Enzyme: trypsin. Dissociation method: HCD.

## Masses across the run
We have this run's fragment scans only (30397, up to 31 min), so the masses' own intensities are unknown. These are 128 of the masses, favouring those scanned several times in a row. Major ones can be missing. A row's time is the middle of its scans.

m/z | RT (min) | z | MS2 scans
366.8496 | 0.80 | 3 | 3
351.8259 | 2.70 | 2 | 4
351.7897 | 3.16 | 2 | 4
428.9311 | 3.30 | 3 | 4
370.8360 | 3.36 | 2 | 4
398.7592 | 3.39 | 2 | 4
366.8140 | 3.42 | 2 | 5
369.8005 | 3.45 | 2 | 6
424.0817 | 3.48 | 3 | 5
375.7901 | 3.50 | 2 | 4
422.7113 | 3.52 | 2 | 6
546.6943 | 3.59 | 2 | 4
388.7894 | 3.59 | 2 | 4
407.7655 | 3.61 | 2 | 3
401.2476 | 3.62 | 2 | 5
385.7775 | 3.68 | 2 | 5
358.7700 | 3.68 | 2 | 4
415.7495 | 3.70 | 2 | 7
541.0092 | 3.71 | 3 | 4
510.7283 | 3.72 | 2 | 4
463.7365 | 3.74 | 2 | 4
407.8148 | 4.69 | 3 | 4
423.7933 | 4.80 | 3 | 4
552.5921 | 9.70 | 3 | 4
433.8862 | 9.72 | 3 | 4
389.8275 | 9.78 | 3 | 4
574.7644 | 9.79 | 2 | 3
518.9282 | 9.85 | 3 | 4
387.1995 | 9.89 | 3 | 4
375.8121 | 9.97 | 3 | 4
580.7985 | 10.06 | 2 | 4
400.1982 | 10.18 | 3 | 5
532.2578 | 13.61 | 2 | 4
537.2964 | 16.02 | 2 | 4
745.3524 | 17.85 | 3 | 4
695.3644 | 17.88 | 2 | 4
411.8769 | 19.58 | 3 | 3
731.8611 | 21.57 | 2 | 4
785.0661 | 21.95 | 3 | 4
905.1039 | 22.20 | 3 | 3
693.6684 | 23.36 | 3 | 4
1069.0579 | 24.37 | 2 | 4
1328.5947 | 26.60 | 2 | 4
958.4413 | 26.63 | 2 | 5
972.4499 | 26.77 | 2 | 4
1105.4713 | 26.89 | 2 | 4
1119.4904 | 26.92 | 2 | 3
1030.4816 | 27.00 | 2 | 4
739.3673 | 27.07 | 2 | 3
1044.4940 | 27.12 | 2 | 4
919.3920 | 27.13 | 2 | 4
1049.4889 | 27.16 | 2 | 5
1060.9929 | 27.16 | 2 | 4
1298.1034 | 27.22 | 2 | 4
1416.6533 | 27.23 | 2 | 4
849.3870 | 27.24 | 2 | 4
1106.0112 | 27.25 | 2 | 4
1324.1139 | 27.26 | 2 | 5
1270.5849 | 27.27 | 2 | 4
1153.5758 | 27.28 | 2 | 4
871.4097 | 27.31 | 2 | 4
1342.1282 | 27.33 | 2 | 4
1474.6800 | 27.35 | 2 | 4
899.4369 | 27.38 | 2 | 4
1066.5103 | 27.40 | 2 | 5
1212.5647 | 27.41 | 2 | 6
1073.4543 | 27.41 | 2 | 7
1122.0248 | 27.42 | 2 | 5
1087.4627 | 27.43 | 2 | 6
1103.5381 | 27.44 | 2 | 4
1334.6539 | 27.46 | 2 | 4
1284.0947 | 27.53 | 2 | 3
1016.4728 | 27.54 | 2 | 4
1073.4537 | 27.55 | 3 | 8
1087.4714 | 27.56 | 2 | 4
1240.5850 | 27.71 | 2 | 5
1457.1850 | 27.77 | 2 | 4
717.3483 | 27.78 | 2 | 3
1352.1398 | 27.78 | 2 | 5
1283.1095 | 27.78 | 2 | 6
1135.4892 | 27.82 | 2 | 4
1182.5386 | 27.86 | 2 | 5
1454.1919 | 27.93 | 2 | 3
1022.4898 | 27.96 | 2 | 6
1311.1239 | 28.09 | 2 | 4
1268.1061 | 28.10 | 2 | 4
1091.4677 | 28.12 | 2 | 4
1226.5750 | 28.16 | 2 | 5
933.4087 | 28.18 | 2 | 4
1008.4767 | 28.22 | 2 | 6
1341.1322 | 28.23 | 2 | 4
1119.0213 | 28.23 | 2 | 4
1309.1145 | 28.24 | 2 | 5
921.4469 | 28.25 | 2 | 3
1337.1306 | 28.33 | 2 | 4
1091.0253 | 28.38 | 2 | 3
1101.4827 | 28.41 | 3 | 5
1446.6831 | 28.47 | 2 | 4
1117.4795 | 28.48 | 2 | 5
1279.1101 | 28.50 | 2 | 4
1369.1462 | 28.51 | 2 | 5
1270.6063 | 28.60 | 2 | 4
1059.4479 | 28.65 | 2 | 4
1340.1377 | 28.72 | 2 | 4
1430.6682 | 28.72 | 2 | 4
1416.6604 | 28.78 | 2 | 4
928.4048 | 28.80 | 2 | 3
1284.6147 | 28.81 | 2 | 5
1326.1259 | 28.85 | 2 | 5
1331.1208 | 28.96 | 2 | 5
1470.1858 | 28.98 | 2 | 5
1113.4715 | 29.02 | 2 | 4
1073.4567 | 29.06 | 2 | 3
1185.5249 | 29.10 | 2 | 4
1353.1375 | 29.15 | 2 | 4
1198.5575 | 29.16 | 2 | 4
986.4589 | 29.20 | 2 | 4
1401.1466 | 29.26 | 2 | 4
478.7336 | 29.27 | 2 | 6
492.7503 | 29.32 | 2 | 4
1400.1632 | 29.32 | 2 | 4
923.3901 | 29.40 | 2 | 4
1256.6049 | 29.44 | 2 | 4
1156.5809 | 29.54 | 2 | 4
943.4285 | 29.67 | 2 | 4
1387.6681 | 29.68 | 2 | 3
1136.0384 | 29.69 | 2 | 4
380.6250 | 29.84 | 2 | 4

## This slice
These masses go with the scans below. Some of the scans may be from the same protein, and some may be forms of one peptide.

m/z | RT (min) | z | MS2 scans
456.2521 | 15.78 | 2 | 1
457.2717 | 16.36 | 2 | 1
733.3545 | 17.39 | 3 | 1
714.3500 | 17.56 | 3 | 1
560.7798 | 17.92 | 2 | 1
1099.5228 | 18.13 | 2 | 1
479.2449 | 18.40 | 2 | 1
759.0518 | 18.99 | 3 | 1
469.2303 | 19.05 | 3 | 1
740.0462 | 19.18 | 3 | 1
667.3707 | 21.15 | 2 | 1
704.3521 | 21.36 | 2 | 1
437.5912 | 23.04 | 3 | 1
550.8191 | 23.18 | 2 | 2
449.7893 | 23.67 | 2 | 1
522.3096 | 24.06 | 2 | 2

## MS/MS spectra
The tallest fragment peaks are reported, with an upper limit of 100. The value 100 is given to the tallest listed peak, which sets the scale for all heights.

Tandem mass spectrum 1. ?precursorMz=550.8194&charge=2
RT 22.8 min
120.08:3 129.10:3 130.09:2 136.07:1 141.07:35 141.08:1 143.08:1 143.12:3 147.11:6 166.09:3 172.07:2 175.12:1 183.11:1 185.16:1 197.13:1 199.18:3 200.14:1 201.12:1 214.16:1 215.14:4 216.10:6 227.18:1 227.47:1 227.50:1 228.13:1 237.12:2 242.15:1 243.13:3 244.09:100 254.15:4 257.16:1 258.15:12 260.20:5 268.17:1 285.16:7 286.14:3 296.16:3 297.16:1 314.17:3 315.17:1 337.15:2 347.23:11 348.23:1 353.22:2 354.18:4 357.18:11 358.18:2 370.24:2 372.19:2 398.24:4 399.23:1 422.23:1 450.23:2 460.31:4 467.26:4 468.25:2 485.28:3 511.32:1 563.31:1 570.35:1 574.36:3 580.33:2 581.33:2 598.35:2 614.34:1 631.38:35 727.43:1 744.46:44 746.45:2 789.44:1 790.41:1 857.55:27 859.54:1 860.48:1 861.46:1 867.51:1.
Peptide matches: {"(cam)-ADILGNISLK": "low, 40%", "AD(cam)ILGNISLK": "very low, 35%"}
The fragments leave the site open.
Ions assigned, assuming the first: 129.10 y1-H2O, 130.09 y1-NH3, 147.11 y1, 172.07 internal GN, 183.11 internal IS-H2O, 199.18 internal IL-CO, 200.14 internal NI-CO, 201.12 internal IS, 216.10 a2, 227.18 internal IL, 228.13 internal NI, 244.09 b2, 260.20 y2, 285.16 internal LGN, 347.23 y3, 357.18 b3, 398.24 internal ILGN, 460.31 y4, 574.36 y5, 631.38 y6, 744.46 y7, 857.55 y8

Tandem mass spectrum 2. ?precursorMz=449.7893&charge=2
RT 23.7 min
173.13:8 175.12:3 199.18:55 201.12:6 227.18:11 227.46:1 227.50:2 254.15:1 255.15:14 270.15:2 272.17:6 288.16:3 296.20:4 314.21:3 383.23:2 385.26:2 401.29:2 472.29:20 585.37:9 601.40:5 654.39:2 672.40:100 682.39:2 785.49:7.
Peptide matches: {"LISISLPR": "high, 99%"}
Ions assigned: 173.13 internal IS-CO, 175.12 y1, 199.18 a2, 201.12 internal IS, 227.18 b2, 255.15 y2-NH3, 270.15 internal SIS-H2O, 272.17 y2, 288.16 internal SIS, 296.20 b3-H2O, 314.21 b3, 385.26 y3, 472.29 y4, 585.37 y5, 654.39 y6-H2O, 672.40 y6, 785.49 y7

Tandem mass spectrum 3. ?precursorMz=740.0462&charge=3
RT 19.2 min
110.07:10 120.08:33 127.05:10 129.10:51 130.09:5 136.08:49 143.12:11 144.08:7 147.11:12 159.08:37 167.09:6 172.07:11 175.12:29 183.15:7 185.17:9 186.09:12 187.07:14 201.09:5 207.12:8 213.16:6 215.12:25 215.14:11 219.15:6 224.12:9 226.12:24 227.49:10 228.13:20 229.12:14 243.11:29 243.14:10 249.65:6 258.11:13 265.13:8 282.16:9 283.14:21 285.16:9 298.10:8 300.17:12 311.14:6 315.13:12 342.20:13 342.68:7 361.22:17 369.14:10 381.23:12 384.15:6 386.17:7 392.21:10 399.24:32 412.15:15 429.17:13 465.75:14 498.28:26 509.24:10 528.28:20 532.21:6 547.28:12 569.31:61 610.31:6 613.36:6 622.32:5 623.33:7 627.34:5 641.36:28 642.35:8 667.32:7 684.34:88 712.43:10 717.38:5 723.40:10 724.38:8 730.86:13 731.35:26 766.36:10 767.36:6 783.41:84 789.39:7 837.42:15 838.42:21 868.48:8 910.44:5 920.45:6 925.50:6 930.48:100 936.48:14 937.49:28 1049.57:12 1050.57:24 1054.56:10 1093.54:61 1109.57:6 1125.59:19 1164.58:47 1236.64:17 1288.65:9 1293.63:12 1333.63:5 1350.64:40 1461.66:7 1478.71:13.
Peptide matches: {"GNKVEIVQGEAYFVDAHSVR": "high, 99%"}
Ions assigned: 110.07 imm(H), 120.08 imm(F), 136.08 imm(Y), 144.08 a2, 159.08 internal GE-CO, 172.07 b2, 175.12 y1, 185.17 internal IV-CO, 186.09 internal QG, 187.07 internal GE, 201.09 internal EA, 213.16 internal IV, 228.13 internal VQ, 229.12 internal VE, 249.65 y4++, 258.11 internal GEA, 282.16 b3-H2O, 283.14 b3-NH3, 285.16 y5++, 300.17 b3, 311.14 internal YF, 315.13 internal QGE, 342.20 internal VEI, 342.68 y6++, 361.22 y3, 381.23 b4-H2O, 386.17 internal QGEA, 392.21 y7++, 399.24 b4, 465.75 y8++, 498.28 y4, 528.28 b5, 547.28 y9++, 569.31 y5, 613.36 a6, 641.36 b6, 667.32 y6-NH3, 684.34 y6, 723.40 b7-NH3, 730.86 y13-H2O++, 731.35 y13-NH3++, 783.41 y7, 789.39 y14++, 837.42 y15-NH3++, 868.48 b8, 920.45 b17-H2O++, 925.50 b9, 930.48 y8, 1054.56 b10, 1093.54 y9, 1109.57 precursor++, 1125.59 b11, 1164.58 y10, 1288.65 b12, 1293.63 y11, 1333.63 y12-NH3, 1350.64 y12, 1461.66 y13-NH3, 1478.71 y13

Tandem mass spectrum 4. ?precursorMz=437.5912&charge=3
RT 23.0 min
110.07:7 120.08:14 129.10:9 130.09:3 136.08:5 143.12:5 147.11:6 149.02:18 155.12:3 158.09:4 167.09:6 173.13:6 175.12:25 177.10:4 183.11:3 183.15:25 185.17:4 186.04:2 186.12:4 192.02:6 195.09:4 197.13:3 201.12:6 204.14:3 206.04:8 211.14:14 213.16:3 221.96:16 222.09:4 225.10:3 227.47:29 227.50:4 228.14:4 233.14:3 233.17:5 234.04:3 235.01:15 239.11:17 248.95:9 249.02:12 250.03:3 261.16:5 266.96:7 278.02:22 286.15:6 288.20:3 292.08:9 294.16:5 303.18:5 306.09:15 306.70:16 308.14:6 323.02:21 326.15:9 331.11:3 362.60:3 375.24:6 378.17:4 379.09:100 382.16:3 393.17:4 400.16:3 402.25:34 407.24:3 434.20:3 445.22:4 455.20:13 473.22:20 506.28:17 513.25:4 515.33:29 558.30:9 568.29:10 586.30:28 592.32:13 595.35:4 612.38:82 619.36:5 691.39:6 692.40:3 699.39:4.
Peptide matches: {"THSFLIPIVQR": "high, 99%"}
Ions assigned: 110.07 imm(H), 120.08 imm(F), 158.09 y1-NH3, 175.12 y1, 239.11 b2, 286.15 y2-NH3, 303.18 y2, 306.70 y5++, 308.14 b3-H2O, 326.15 b3, 402.25 y3, 445.22 a4, 455.20 b4-H2O, 473.22 b4, 515.33 y4, 568.29 b5-H2O, 586.30 b5, 595.35 y5-NH3, 612.38 y5, 699.39 b6

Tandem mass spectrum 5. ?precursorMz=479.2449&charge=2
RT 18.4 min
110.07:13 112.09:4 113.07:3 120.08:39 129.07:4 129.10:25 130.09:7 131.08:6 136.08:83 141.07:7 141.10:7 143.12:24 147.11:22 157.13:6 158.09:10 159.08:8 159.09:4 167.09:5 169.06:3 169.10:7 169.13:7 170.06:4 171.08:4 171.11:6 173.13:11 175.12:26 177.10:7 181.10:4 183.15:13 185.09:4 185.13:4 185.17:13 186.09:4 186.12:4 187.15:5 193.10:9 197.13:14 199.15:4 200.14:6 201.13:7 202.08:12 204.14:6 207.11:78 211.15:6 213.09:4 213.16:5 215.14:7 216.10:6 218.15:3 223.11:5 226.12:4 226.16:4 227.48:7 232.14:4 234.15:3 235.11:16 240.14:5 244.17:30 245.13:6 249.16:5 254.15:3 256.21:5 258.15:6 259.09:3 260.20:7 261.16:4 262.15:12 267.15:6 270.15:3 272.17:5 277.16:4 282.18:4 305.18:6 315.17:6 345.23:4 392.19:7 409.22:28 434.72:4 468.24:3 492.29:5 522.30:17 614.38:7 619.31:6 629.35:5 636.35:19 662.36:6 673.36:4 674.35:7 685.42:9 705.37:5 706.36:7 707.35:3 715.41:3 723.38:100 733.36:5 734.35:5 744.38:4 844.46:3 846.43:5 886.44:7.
Peptide matches: {"AYSNIFSR": "high, 99%"}
Ions assigned: 112.09 imm(R-NH3), 120.08 imm(F), 136.08 imm(Y), 158.09 y1-NH3, 175.12 y1, 202.08 internal SN, 207.11 a2, 235.11 b2, 245.13 y2-NH3, 261.16 internal IF, 262.15 y2, 392.19 y3-NH3, 409.22 y3, 434.72 y7-H2O++, 522.30 y4, 636.35 y5, 705.37 y6-H2O, 723.38 y6, 886.44 y7

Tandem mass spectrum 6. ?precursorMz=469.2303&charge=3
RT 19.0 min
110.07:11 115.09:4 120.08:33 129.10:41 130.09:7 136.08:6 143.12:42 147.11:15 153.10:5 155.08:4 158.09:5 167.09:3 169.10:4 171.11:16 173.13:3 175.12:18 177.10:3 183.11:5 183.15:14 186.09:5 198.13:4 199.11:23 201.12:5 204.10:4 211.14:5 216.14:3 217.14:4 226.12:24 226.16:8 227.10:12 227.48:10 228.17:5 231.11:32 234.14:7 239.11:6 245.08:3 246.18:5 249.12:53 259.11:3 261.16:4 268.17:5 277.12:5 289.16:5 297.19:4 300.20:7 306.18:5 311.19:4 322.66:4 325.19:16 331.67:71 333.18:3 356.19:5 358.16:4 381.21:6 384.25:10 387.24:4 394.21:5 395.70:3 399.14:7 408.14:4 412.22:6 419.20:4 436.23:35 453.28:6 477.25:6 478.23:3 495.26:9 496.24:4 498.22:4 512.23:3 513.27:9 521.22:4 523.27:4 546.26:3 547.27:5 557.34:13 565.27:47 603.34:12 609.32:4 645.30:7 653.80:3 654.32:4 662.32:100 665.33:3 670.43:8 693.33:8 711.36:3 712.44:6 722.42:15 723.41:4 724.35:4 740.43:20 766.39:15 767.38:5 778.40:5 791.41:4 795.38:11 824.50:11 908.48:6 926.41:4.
Peptide matches: {"VC(cam)THIADLDFSK": "high, 98%"}
Ions assigned: 110.07 imm(H), 120.08 imm(F), 129.10 y1-H2O, 130.09 y1-NH3, 147.11 y1, 216.14 y2-H2O, 234.14 y2, 381.21 y3, 478.23 y4-H2O, 496.24 y4, 498.22 b4, 523.27 y9++, 565.27 y10-NH3++, 609.32 y5, 645.30 y11-NH3++, 653.80 y11++, 724.35 y6, 795.38 y7, 908.48 y8

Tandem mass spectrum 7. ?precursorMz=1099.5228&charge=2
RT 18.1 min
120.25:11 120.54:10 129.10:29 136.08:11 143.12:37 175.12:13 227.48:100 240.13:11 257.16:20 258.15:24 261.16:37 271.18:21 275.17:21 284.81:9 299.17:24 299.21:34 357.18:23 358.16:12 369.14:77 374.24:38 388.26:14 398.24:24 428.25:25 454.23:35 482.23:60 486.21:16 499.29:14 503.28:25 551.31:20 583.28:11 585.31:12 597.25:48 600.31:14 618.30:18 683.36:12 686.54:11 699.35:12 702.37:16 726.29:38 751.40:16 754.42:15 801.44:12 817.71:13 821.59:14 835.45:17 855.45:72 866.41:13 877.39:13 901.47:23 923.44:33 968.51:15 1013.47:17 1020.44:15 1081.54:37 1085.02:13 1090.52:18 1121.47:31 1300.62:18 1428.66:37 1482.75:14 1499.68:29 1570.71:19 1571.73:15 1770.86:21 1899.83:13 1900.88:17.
Peptide matches: {"(cam)-LKEAEAAGADYVGDAEYIQK": "very low, 35%"}
Ions assigned: 129.10 y1-H2O, 136.08 imm(Y), 143.12 a1, 257.16 y2-H2O, 258.15 y2-NH3, 275.17 y2, 299.21 b2, 388.26 y3, 428.25 b3, 499.29 b4, 551.31 y4, 751.40 y6, 866.41 y7, 877.39 y17-NH3++, 923.44 y8, 1013.47 b10, 1090.52 precursor-H2O++, 1300.62 y11, 1428.66 y13, 1499.68 y14, 1570.71 y15, 1899.83 y18

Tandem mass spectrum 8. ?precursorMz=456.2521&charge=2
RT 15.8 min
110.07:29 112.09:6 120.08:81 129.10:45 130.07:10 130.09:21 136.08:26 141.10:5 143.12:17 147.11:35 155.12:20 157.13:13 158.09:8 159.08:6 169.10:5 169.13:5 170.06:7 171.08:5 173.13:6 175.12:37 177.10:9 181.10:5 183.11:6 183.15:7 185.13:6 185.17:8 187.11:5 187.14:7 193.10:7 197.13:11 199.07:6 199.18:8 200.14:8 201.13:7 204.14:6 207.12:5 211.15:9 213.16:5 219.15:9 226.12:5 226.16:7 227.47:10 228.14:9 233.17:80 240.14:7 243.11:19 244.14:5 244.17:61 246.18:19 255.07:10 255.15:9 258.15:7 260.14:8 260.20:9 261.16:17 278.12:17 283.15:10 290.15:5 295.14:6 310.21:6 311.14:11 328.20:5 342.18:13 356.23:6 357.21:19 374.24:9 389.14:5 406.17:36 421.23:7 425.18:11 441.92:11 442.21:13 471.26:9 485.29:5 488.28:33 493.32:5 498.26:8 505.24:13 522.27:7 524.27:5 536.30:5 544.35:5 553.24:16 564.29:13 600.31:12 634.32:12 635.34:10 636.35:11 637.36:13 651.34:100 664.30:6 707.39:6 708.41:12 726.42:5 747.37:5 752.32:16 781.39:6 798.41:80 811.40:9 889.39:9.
Peptide matches: {"IFYNQVK": "high, 99%"}
Ions assigned: 120.08 imm(F), 129.10 y1-H2O, 130.09 y1-NH3, 136.08 imm(Y), 147.11 y1, 233.17 a2, 246.18 y2, 261.16 b2, 342.18 internal NQV, 356.23 y3-H2O, 357.21 y3-NH3, 374.24 y3, 406.17 internal YNQ, 425.18 internal FYN, 471.26 y4-NH3, 488.28 y4, 505.24 internal YNQV, 553.24 internal FYNQ, 634.32 y5-NH3, 651.34 y5, 747.37 b6-H2O, 781.39 y6-NH3, 798.41 y6

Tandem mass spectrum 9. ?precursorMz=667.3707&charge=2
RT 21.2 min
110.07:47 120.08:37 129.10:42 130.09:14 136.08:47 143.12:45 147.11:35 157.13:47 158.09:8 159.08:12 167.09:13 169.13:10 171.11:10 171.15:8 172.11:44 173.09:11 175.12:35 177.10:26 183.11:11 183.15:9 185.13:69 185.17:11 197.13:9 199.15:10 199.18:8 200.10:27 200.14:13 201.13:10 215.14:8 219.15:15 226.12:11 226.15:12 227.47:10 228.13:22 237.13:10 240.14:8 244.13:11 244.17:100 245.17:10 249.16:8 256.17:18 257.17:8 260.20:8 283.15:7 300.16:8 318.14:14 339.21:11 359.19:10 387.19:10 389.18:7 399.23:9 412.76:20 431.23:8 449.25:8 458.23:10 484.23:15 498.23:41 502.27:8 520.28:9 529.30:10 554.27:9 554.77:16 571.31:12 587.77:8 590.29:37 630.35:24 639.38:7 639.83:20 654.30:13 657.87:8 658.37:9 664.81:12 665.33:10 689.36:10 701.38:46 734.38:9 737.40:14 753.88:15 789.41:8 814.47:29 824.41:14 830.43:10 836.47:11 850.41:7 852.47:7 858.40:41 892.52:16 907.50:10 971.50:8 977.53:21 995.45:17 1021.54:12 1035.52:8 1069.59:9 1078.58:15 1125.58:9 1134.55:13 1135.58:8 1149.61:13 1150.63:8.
Peptide matches: {"LAATYIATGIDPK": "high, 99%"}
Ions assigned: 129.10 y1-H2O, 130.09 y1-NH3, 136.08 imm(Y), 147.11 y1, 157.13 a2, 185.13 b2, 226.15 y2-H2O, 244.17 y2, 256.17 b3, 339.21 b4-H2O, 359.19 y3, 387.19 internal TGID, 399.23 y8-NH3++, 502.27 b5-H2O, 520.28 b5, 529.30 y5, 630.35 y6, 658.37 precursor-H2O++, 701.38 y7, 814.47 y8, 977.53 y9, 1078.58 y10, 1149.61 y11

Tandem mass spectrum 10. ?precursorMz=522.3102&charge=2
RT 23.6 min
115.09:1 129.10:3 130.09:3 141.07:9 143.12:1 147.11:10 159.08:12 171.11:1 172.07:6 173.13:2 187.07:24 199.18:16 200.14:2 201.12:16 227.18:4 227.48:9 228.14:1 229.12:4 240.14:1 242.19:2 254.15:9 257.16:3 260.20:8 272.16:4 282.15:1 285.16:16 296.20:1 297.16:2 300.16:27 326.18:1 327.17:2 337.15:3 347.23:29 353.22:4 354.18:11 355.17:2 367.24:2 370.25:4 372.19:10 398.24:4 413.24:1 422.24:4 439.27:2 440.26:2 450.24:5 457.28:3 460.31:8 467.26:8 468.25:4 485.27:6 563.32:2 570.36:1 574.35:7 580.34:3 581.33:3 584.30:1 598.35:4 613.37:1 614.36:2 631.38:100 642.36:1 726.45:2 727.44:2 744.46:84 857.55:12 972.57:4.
Peptide matches: {"ADILGNISLK": "high, 99%"}
Ions assigned: 129.10 y1-H2O, 130.09 y1-NH3, 143.12 internal LG-CO, 147.11 y1, 159.08 a2, 171.11 internal LG, 172.07 internal GN, 173.13 internal IS-CO, 187.07 b2, 199.18 internal IL-CO, 201.12 internal IS, 227.18 internal IL, 228.14 internal NI, 229.12 internal DI, 242.19 y2-H2O, 260.20 y2, 272.16 a3, 282.15 b3-H2O, 285.16 internal LGN, 300.16 b3, 347.23 y3, 372.19 internal GNIS, 398.24 internal ILGN, 413.24 b4, 460.31 y4, 574.35 y5, 584.30 b6, 613.37 y6-H2O, 614.36 y6-NH3, 631.38 y6, 726.45 y7-H2O, 727.44 y7-NH3, 744.46 y7, 857.55 y8, 972.57 y9

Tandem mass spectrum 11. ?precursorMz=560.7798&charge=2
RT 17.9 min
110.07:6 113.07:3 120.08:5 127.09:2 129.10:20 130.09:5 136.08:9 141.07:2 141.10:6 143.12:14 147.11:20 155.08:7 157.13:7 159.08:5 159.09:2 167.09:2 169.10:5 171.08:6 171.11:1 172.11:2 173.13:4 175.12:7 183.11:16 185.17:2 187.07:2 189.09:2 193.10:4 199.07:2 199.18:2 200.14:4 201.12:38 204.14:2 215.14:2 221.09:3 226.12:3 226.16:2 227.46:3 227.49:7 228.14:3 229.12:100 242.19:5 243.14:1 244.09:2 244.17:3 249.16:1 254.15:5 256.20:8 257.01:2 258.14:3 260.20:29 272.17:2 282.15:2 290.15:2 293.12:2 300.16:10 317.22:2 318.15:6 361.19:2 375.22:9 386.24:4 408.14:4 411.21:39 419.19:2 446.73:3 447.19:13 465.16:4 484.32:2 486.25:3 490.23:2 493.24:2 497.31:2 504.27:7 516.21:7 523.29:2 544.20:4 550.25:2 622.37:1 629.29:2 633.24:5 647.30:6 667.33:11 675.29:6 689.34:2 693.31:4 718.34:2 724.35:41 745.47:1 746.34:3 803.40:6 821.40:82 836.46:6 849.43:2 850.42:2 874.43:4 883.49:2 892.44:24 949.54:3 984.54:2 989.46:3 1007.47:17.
Peptide matches: {"LDAPGYEDLK": "high, 99%"}
Ions assigned: 127.09 internal PG-CO, 129.10 y1-H2O, 130.09 y1-NH3, 136.08 imm(Y), 141.10 internal AP-CO, 147.11 y1, 155.08 internal PG, 159.08 internal DA-CO, 169.10 internal AP, 187.07 internal DA, 193.10 internal GY-CO, 201.12 a2, 221.09 internal GY, 229.12 b2, 242.19 y2-H2O, 260.20 y2, 282.15 b3-H2O, 293.12 internal YE, 300.16 b3, 318.15 internal PGY, 375.22 y3, 408.14 internal YED, 411.21 y7++, 446.73 y8++, 447.19 internal PGYE, 465.16 internal GYED, 486.25 y4-H2O, 504.27 y4, 667.33 y5, 718.34 a7, 724.35 y6, 746.34 b7, 803.40 y7-H2O, 821.40 y7, 874.43 y8-H2O, 892.44 y8, 989.46 y9-H2O, 1007.47 y9

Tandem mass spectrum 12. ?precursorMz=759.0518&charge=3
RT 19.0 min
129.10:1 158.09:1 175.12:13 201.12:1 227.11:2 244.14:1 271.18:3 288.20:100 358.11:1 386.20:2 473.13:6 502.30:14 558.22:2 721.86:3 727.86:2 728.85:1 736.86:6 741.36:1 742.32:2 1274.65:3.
Peptide matches: {"GNKVEIVQGEAYFVD(cam)AHSVR": "very low, 20%", "GNKVEIVQGEAYFVDAH(cam)SVR": "very low, 20%"}
The fragments leave the site open.
Ions assigned, assuming the first: 158.09 y1-NH3, 175.12 y1, 741.36 y6

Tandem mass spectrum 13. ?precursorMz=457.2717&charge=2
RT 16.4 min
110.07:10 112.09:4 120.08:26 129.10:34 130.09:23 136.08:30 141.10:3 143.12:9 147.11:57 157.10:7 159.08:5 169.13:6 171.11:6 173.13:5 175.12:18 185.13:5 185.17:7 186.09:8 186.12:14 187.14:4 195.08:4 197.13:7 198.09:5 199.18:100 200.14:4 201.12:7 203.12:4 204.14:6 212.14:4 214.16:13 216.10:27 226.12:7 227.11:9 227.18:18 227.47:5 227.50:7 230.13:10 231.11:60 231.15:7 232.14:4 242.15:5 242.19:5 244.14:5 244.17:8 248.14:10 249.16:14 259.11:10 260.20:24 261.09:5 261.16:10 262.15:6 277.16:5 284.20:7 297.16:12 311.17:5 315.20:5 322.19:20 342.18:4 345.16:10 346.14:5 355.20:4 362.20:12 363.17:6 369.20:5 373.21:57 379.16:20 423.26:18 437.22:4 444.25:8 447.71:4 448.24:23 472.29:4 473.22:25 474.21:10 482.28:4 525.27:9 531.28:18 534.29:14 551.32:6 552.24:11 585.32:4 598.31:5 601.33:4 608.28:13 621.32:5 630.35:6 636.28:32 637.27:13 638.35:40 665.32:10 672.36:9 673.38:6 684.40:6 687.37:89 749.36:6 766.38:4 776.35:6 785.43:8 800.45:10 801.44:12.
Peptide matches: {"LIGVSAPEK": "high, 99%"}
Ions assigned: 129.10 y1-H2O, 130.09 y1-NH3, 147.11 y1, 199.18 a2, 227.18 b2, 284.20 b3, 355.20 y3-H2O, 373.21 y3, 444.25 y4, 531.28 y5, 630.35 y6, 687.37 y7, 800.45 y8

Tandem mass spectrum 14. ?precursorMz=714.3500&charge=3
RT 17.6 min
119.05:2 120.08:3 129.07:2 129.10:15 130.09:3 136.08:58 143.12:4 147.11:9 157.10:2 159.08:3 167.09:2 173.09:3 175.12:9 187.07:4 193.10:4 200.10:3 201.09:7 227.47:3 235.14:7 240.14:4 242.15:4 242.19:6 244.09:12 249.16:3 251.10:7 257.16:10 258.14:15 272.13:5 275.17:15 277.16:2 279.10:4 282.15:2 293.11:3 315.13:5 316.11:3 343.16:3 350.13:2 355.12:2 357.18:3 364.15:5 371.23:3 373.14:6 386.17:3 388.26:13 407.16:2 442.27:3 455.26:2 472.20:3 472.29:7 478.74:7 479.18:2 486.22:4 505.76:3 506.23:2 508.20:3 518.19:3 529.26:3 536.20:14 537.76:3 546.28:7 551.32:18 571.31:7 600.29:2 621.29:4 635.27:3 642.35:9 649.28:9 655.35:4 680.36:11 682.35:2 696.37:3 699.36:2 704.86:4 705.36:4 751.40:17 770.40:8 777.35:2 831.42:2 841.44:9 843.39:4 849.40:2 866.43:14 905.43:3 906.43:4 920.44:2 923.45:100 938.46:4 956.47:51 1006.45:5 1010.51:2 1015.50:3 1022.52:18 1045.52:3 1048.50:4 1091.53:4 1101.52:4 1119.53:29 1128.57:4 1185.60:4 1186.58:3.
Peptide matches: {"LKEAEAAGADYVGDAEYIQK": "high, 99%"}
Ions assigned: 129.07 internal AG, 129.10 y1-H2O, 130.09 y1-NH3, 136.08 imm(Y), 147.11 y1, 157.10 internal VG, 159.08 internal AD-CO, 173.09 internal EA-CO, 187.07 internal AD, 200.10 internal AAG, 201.09 internal EA, 242.15 internal IQ, 242.19 b2, 244.09 internal GAD, 251.10 internal DY-CO, 257.16 y2-H2O, 258.14 y2-NH3, 272.13 internal AEA, 275.17 y2, 277.16 b5-H2O++, 279.10 internal DY, 293.11 internal EY, 315.13 internal AGAD, 316.11 internal DAE, 343.16 internal AEAA, 350.13 internal ADY, 364.15 internal AEY, 371.23 b3, 373.14 internal GDAE, 388.26 y3, 407.16 internal GADY, 478.74 b10++, 479.18 internal DAEY, 551.32 y4, 571.31 b5, 642.35 b6, 680.36 y5, 751.40 y6, 770.40 b8, 841.44 b9, 849.40 y7-NH3, 866.43 y7, 905.43 y8-H2O, 906.43 y8-NH3, 923.45 y8, 938.46 b10-H2O, 956.47 b10, 1022.52 y9, 1091.53 a11, 1101.52 b11-H2O, 1119.53 b11

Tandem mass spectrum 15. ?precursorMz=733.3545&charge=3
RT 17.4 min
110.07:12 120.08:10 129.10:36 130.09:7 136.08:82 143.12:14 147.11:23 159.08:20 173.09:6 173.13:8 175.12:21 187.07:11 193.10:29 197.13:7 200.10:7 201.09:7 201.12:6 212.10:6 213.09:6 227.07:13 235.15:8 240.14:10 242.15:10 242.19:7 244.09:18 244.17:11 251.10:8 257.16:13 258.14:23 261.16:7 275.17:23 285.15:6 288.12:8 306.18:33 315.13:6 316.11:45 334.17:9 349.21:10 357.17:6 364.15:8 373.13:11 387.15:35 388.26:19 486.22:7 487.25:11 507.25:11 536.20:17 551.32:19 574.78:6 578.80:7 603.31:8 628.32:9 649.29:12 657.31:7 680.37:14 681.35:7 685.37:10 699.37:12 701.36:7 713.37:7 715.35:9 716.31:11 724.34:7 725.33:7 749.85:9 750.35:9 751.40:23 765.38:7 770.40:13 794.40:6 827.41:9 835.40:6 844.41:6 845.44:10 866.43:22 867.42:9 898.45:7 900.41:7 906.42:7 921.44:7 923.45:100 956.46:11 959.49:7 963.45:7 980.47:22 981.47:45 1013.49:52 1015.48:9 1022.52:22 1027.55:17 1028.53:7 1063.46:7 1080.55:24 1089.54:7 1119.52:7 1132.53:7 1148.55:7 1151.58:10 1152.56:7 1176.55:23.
Peptide matches: {"LKEAE(cam)AAGADYVGDAEYIQK": "very low, 35%", "LKE(cam)AEAAGADYVGDAEYIQK": "very low, 30%"}
The fragments leave the site open.
Ions assigned, assuming the first: 129.10 y1-H2O, 130.09 y1-NH3, 136.08 imm(Y), 147.11 y1, 200.10 internal AAG, 242.19 b2, 244.09 internal GAD, 257.16 y2-H2O, 258.14 y2-NH3, 275.17 y2, 316.11 internal DAE, 364.15 internal AEY, 373.13 internal GDAE, 387.15 internal EAE(cam), 388.26 y3, 507.25 b10++, 551.32 y4, 628.32 b5, 680.37 y5, 681.35 b6-H2O, 699.37 b6, 724.34 b14++, 750.35 y14++, 751.40 y6, 770.40 b7, 827.41 b8, 866.43 y7, 898.45 b9, 906.42 y8-NH3, 923.45 y8, 1013.49 b10, 1022.52 y9, 1176.55 b11

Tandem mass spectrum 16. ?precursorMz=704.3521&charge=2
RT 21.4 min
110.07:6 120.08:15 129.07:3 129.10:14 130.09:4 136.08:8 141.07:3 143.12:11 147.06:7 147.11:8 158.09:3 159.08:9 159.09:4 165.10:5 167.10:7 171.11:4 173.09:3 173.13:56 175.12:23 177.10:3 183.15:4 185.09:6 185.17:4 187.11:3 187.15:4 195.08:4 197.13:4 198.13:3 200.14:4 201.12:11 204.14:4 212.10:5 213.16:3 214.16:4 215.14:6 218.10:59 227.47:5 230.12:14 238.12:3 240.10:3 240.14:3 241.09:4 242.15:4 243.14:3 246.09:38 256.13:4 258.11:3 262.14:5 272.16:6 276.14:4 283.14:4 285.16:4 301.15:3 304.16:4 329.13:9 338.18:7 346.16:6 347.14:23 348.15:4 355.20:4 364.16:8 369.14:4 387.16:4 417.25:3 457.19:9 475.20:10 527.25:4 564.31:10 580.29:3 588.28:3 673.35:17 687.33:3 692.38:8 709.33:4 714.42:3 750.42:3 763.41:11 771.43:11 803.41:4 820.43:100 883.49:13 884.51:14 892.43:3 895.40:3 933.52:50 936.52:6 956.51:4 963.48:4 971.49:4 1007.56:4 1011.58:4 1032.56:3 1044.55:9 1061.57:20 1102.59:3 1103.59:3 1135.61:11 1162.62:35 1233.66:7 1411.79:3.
Peptide matches: {"(carb)-MATQIGAQFLER": "fairly high, 85%"}
Ions assigned: 120.08 imm(F), 129.07 internal GA, 143.12 internal IG-CO, 147.06 a1, 158.09 y1-NH3, 171.11 internal IG, 173.09 internal AT, 175.12 y1, 218.10 a2, 246.09 b2, 276.14 internal QF, 283.14 internal ATQ-H2O, 301.15 internal ATQ, 304.16 y2, 329.13 b3-H2O, 347.14 b3, 417.25 y3, 457.19 b4-H2O, 475.20 b4, 564.31 y4, 588.28 b5, 692.38 y5, 763.41 y6, 820.43 y7, 933.52 y8, 1044.55 y9-NH3, 1061.57 y9, 1162.62 y10, 1233.66 y11

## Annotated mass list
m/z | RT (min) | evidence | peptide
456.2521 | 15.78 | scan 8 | IFYNQVK
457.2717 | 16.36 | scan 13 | LIGVSAPEK
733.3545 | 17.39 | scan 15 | LKEAE(cam)AAGADYVGDAEYIQK (only a guess)
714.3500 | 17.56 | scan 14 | LKEAEAAGADYVGDAEYIQK
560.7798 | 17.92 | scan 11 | LDAPGYEDLK
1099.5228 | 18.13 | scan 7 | (cam)-LKEAEAAGADYVGDAEYIQK (only a guess)
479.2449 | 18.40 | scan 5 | AYSNIFSR
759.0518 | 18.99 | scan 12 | GNKVEIVQGEAYFVD(cam)AHSVR (only a guess)
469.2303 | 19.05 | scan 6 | VC(cam)THIADLDFSK
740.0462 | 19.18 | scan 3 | GNKVEIVQGEAYFVDAHSVR
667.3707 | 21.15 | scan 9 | LAATYIATGIDPK
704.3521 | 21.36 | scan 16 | (carb)-MATQIGAQFLER
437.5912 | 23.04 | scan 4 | THSFLIPIVQR
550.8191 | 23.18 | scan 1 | (cam)-ADILGNISLK (only a guess)
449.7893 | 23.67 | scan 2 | LISISLPR
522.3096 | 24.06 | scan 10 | ADILGNISLK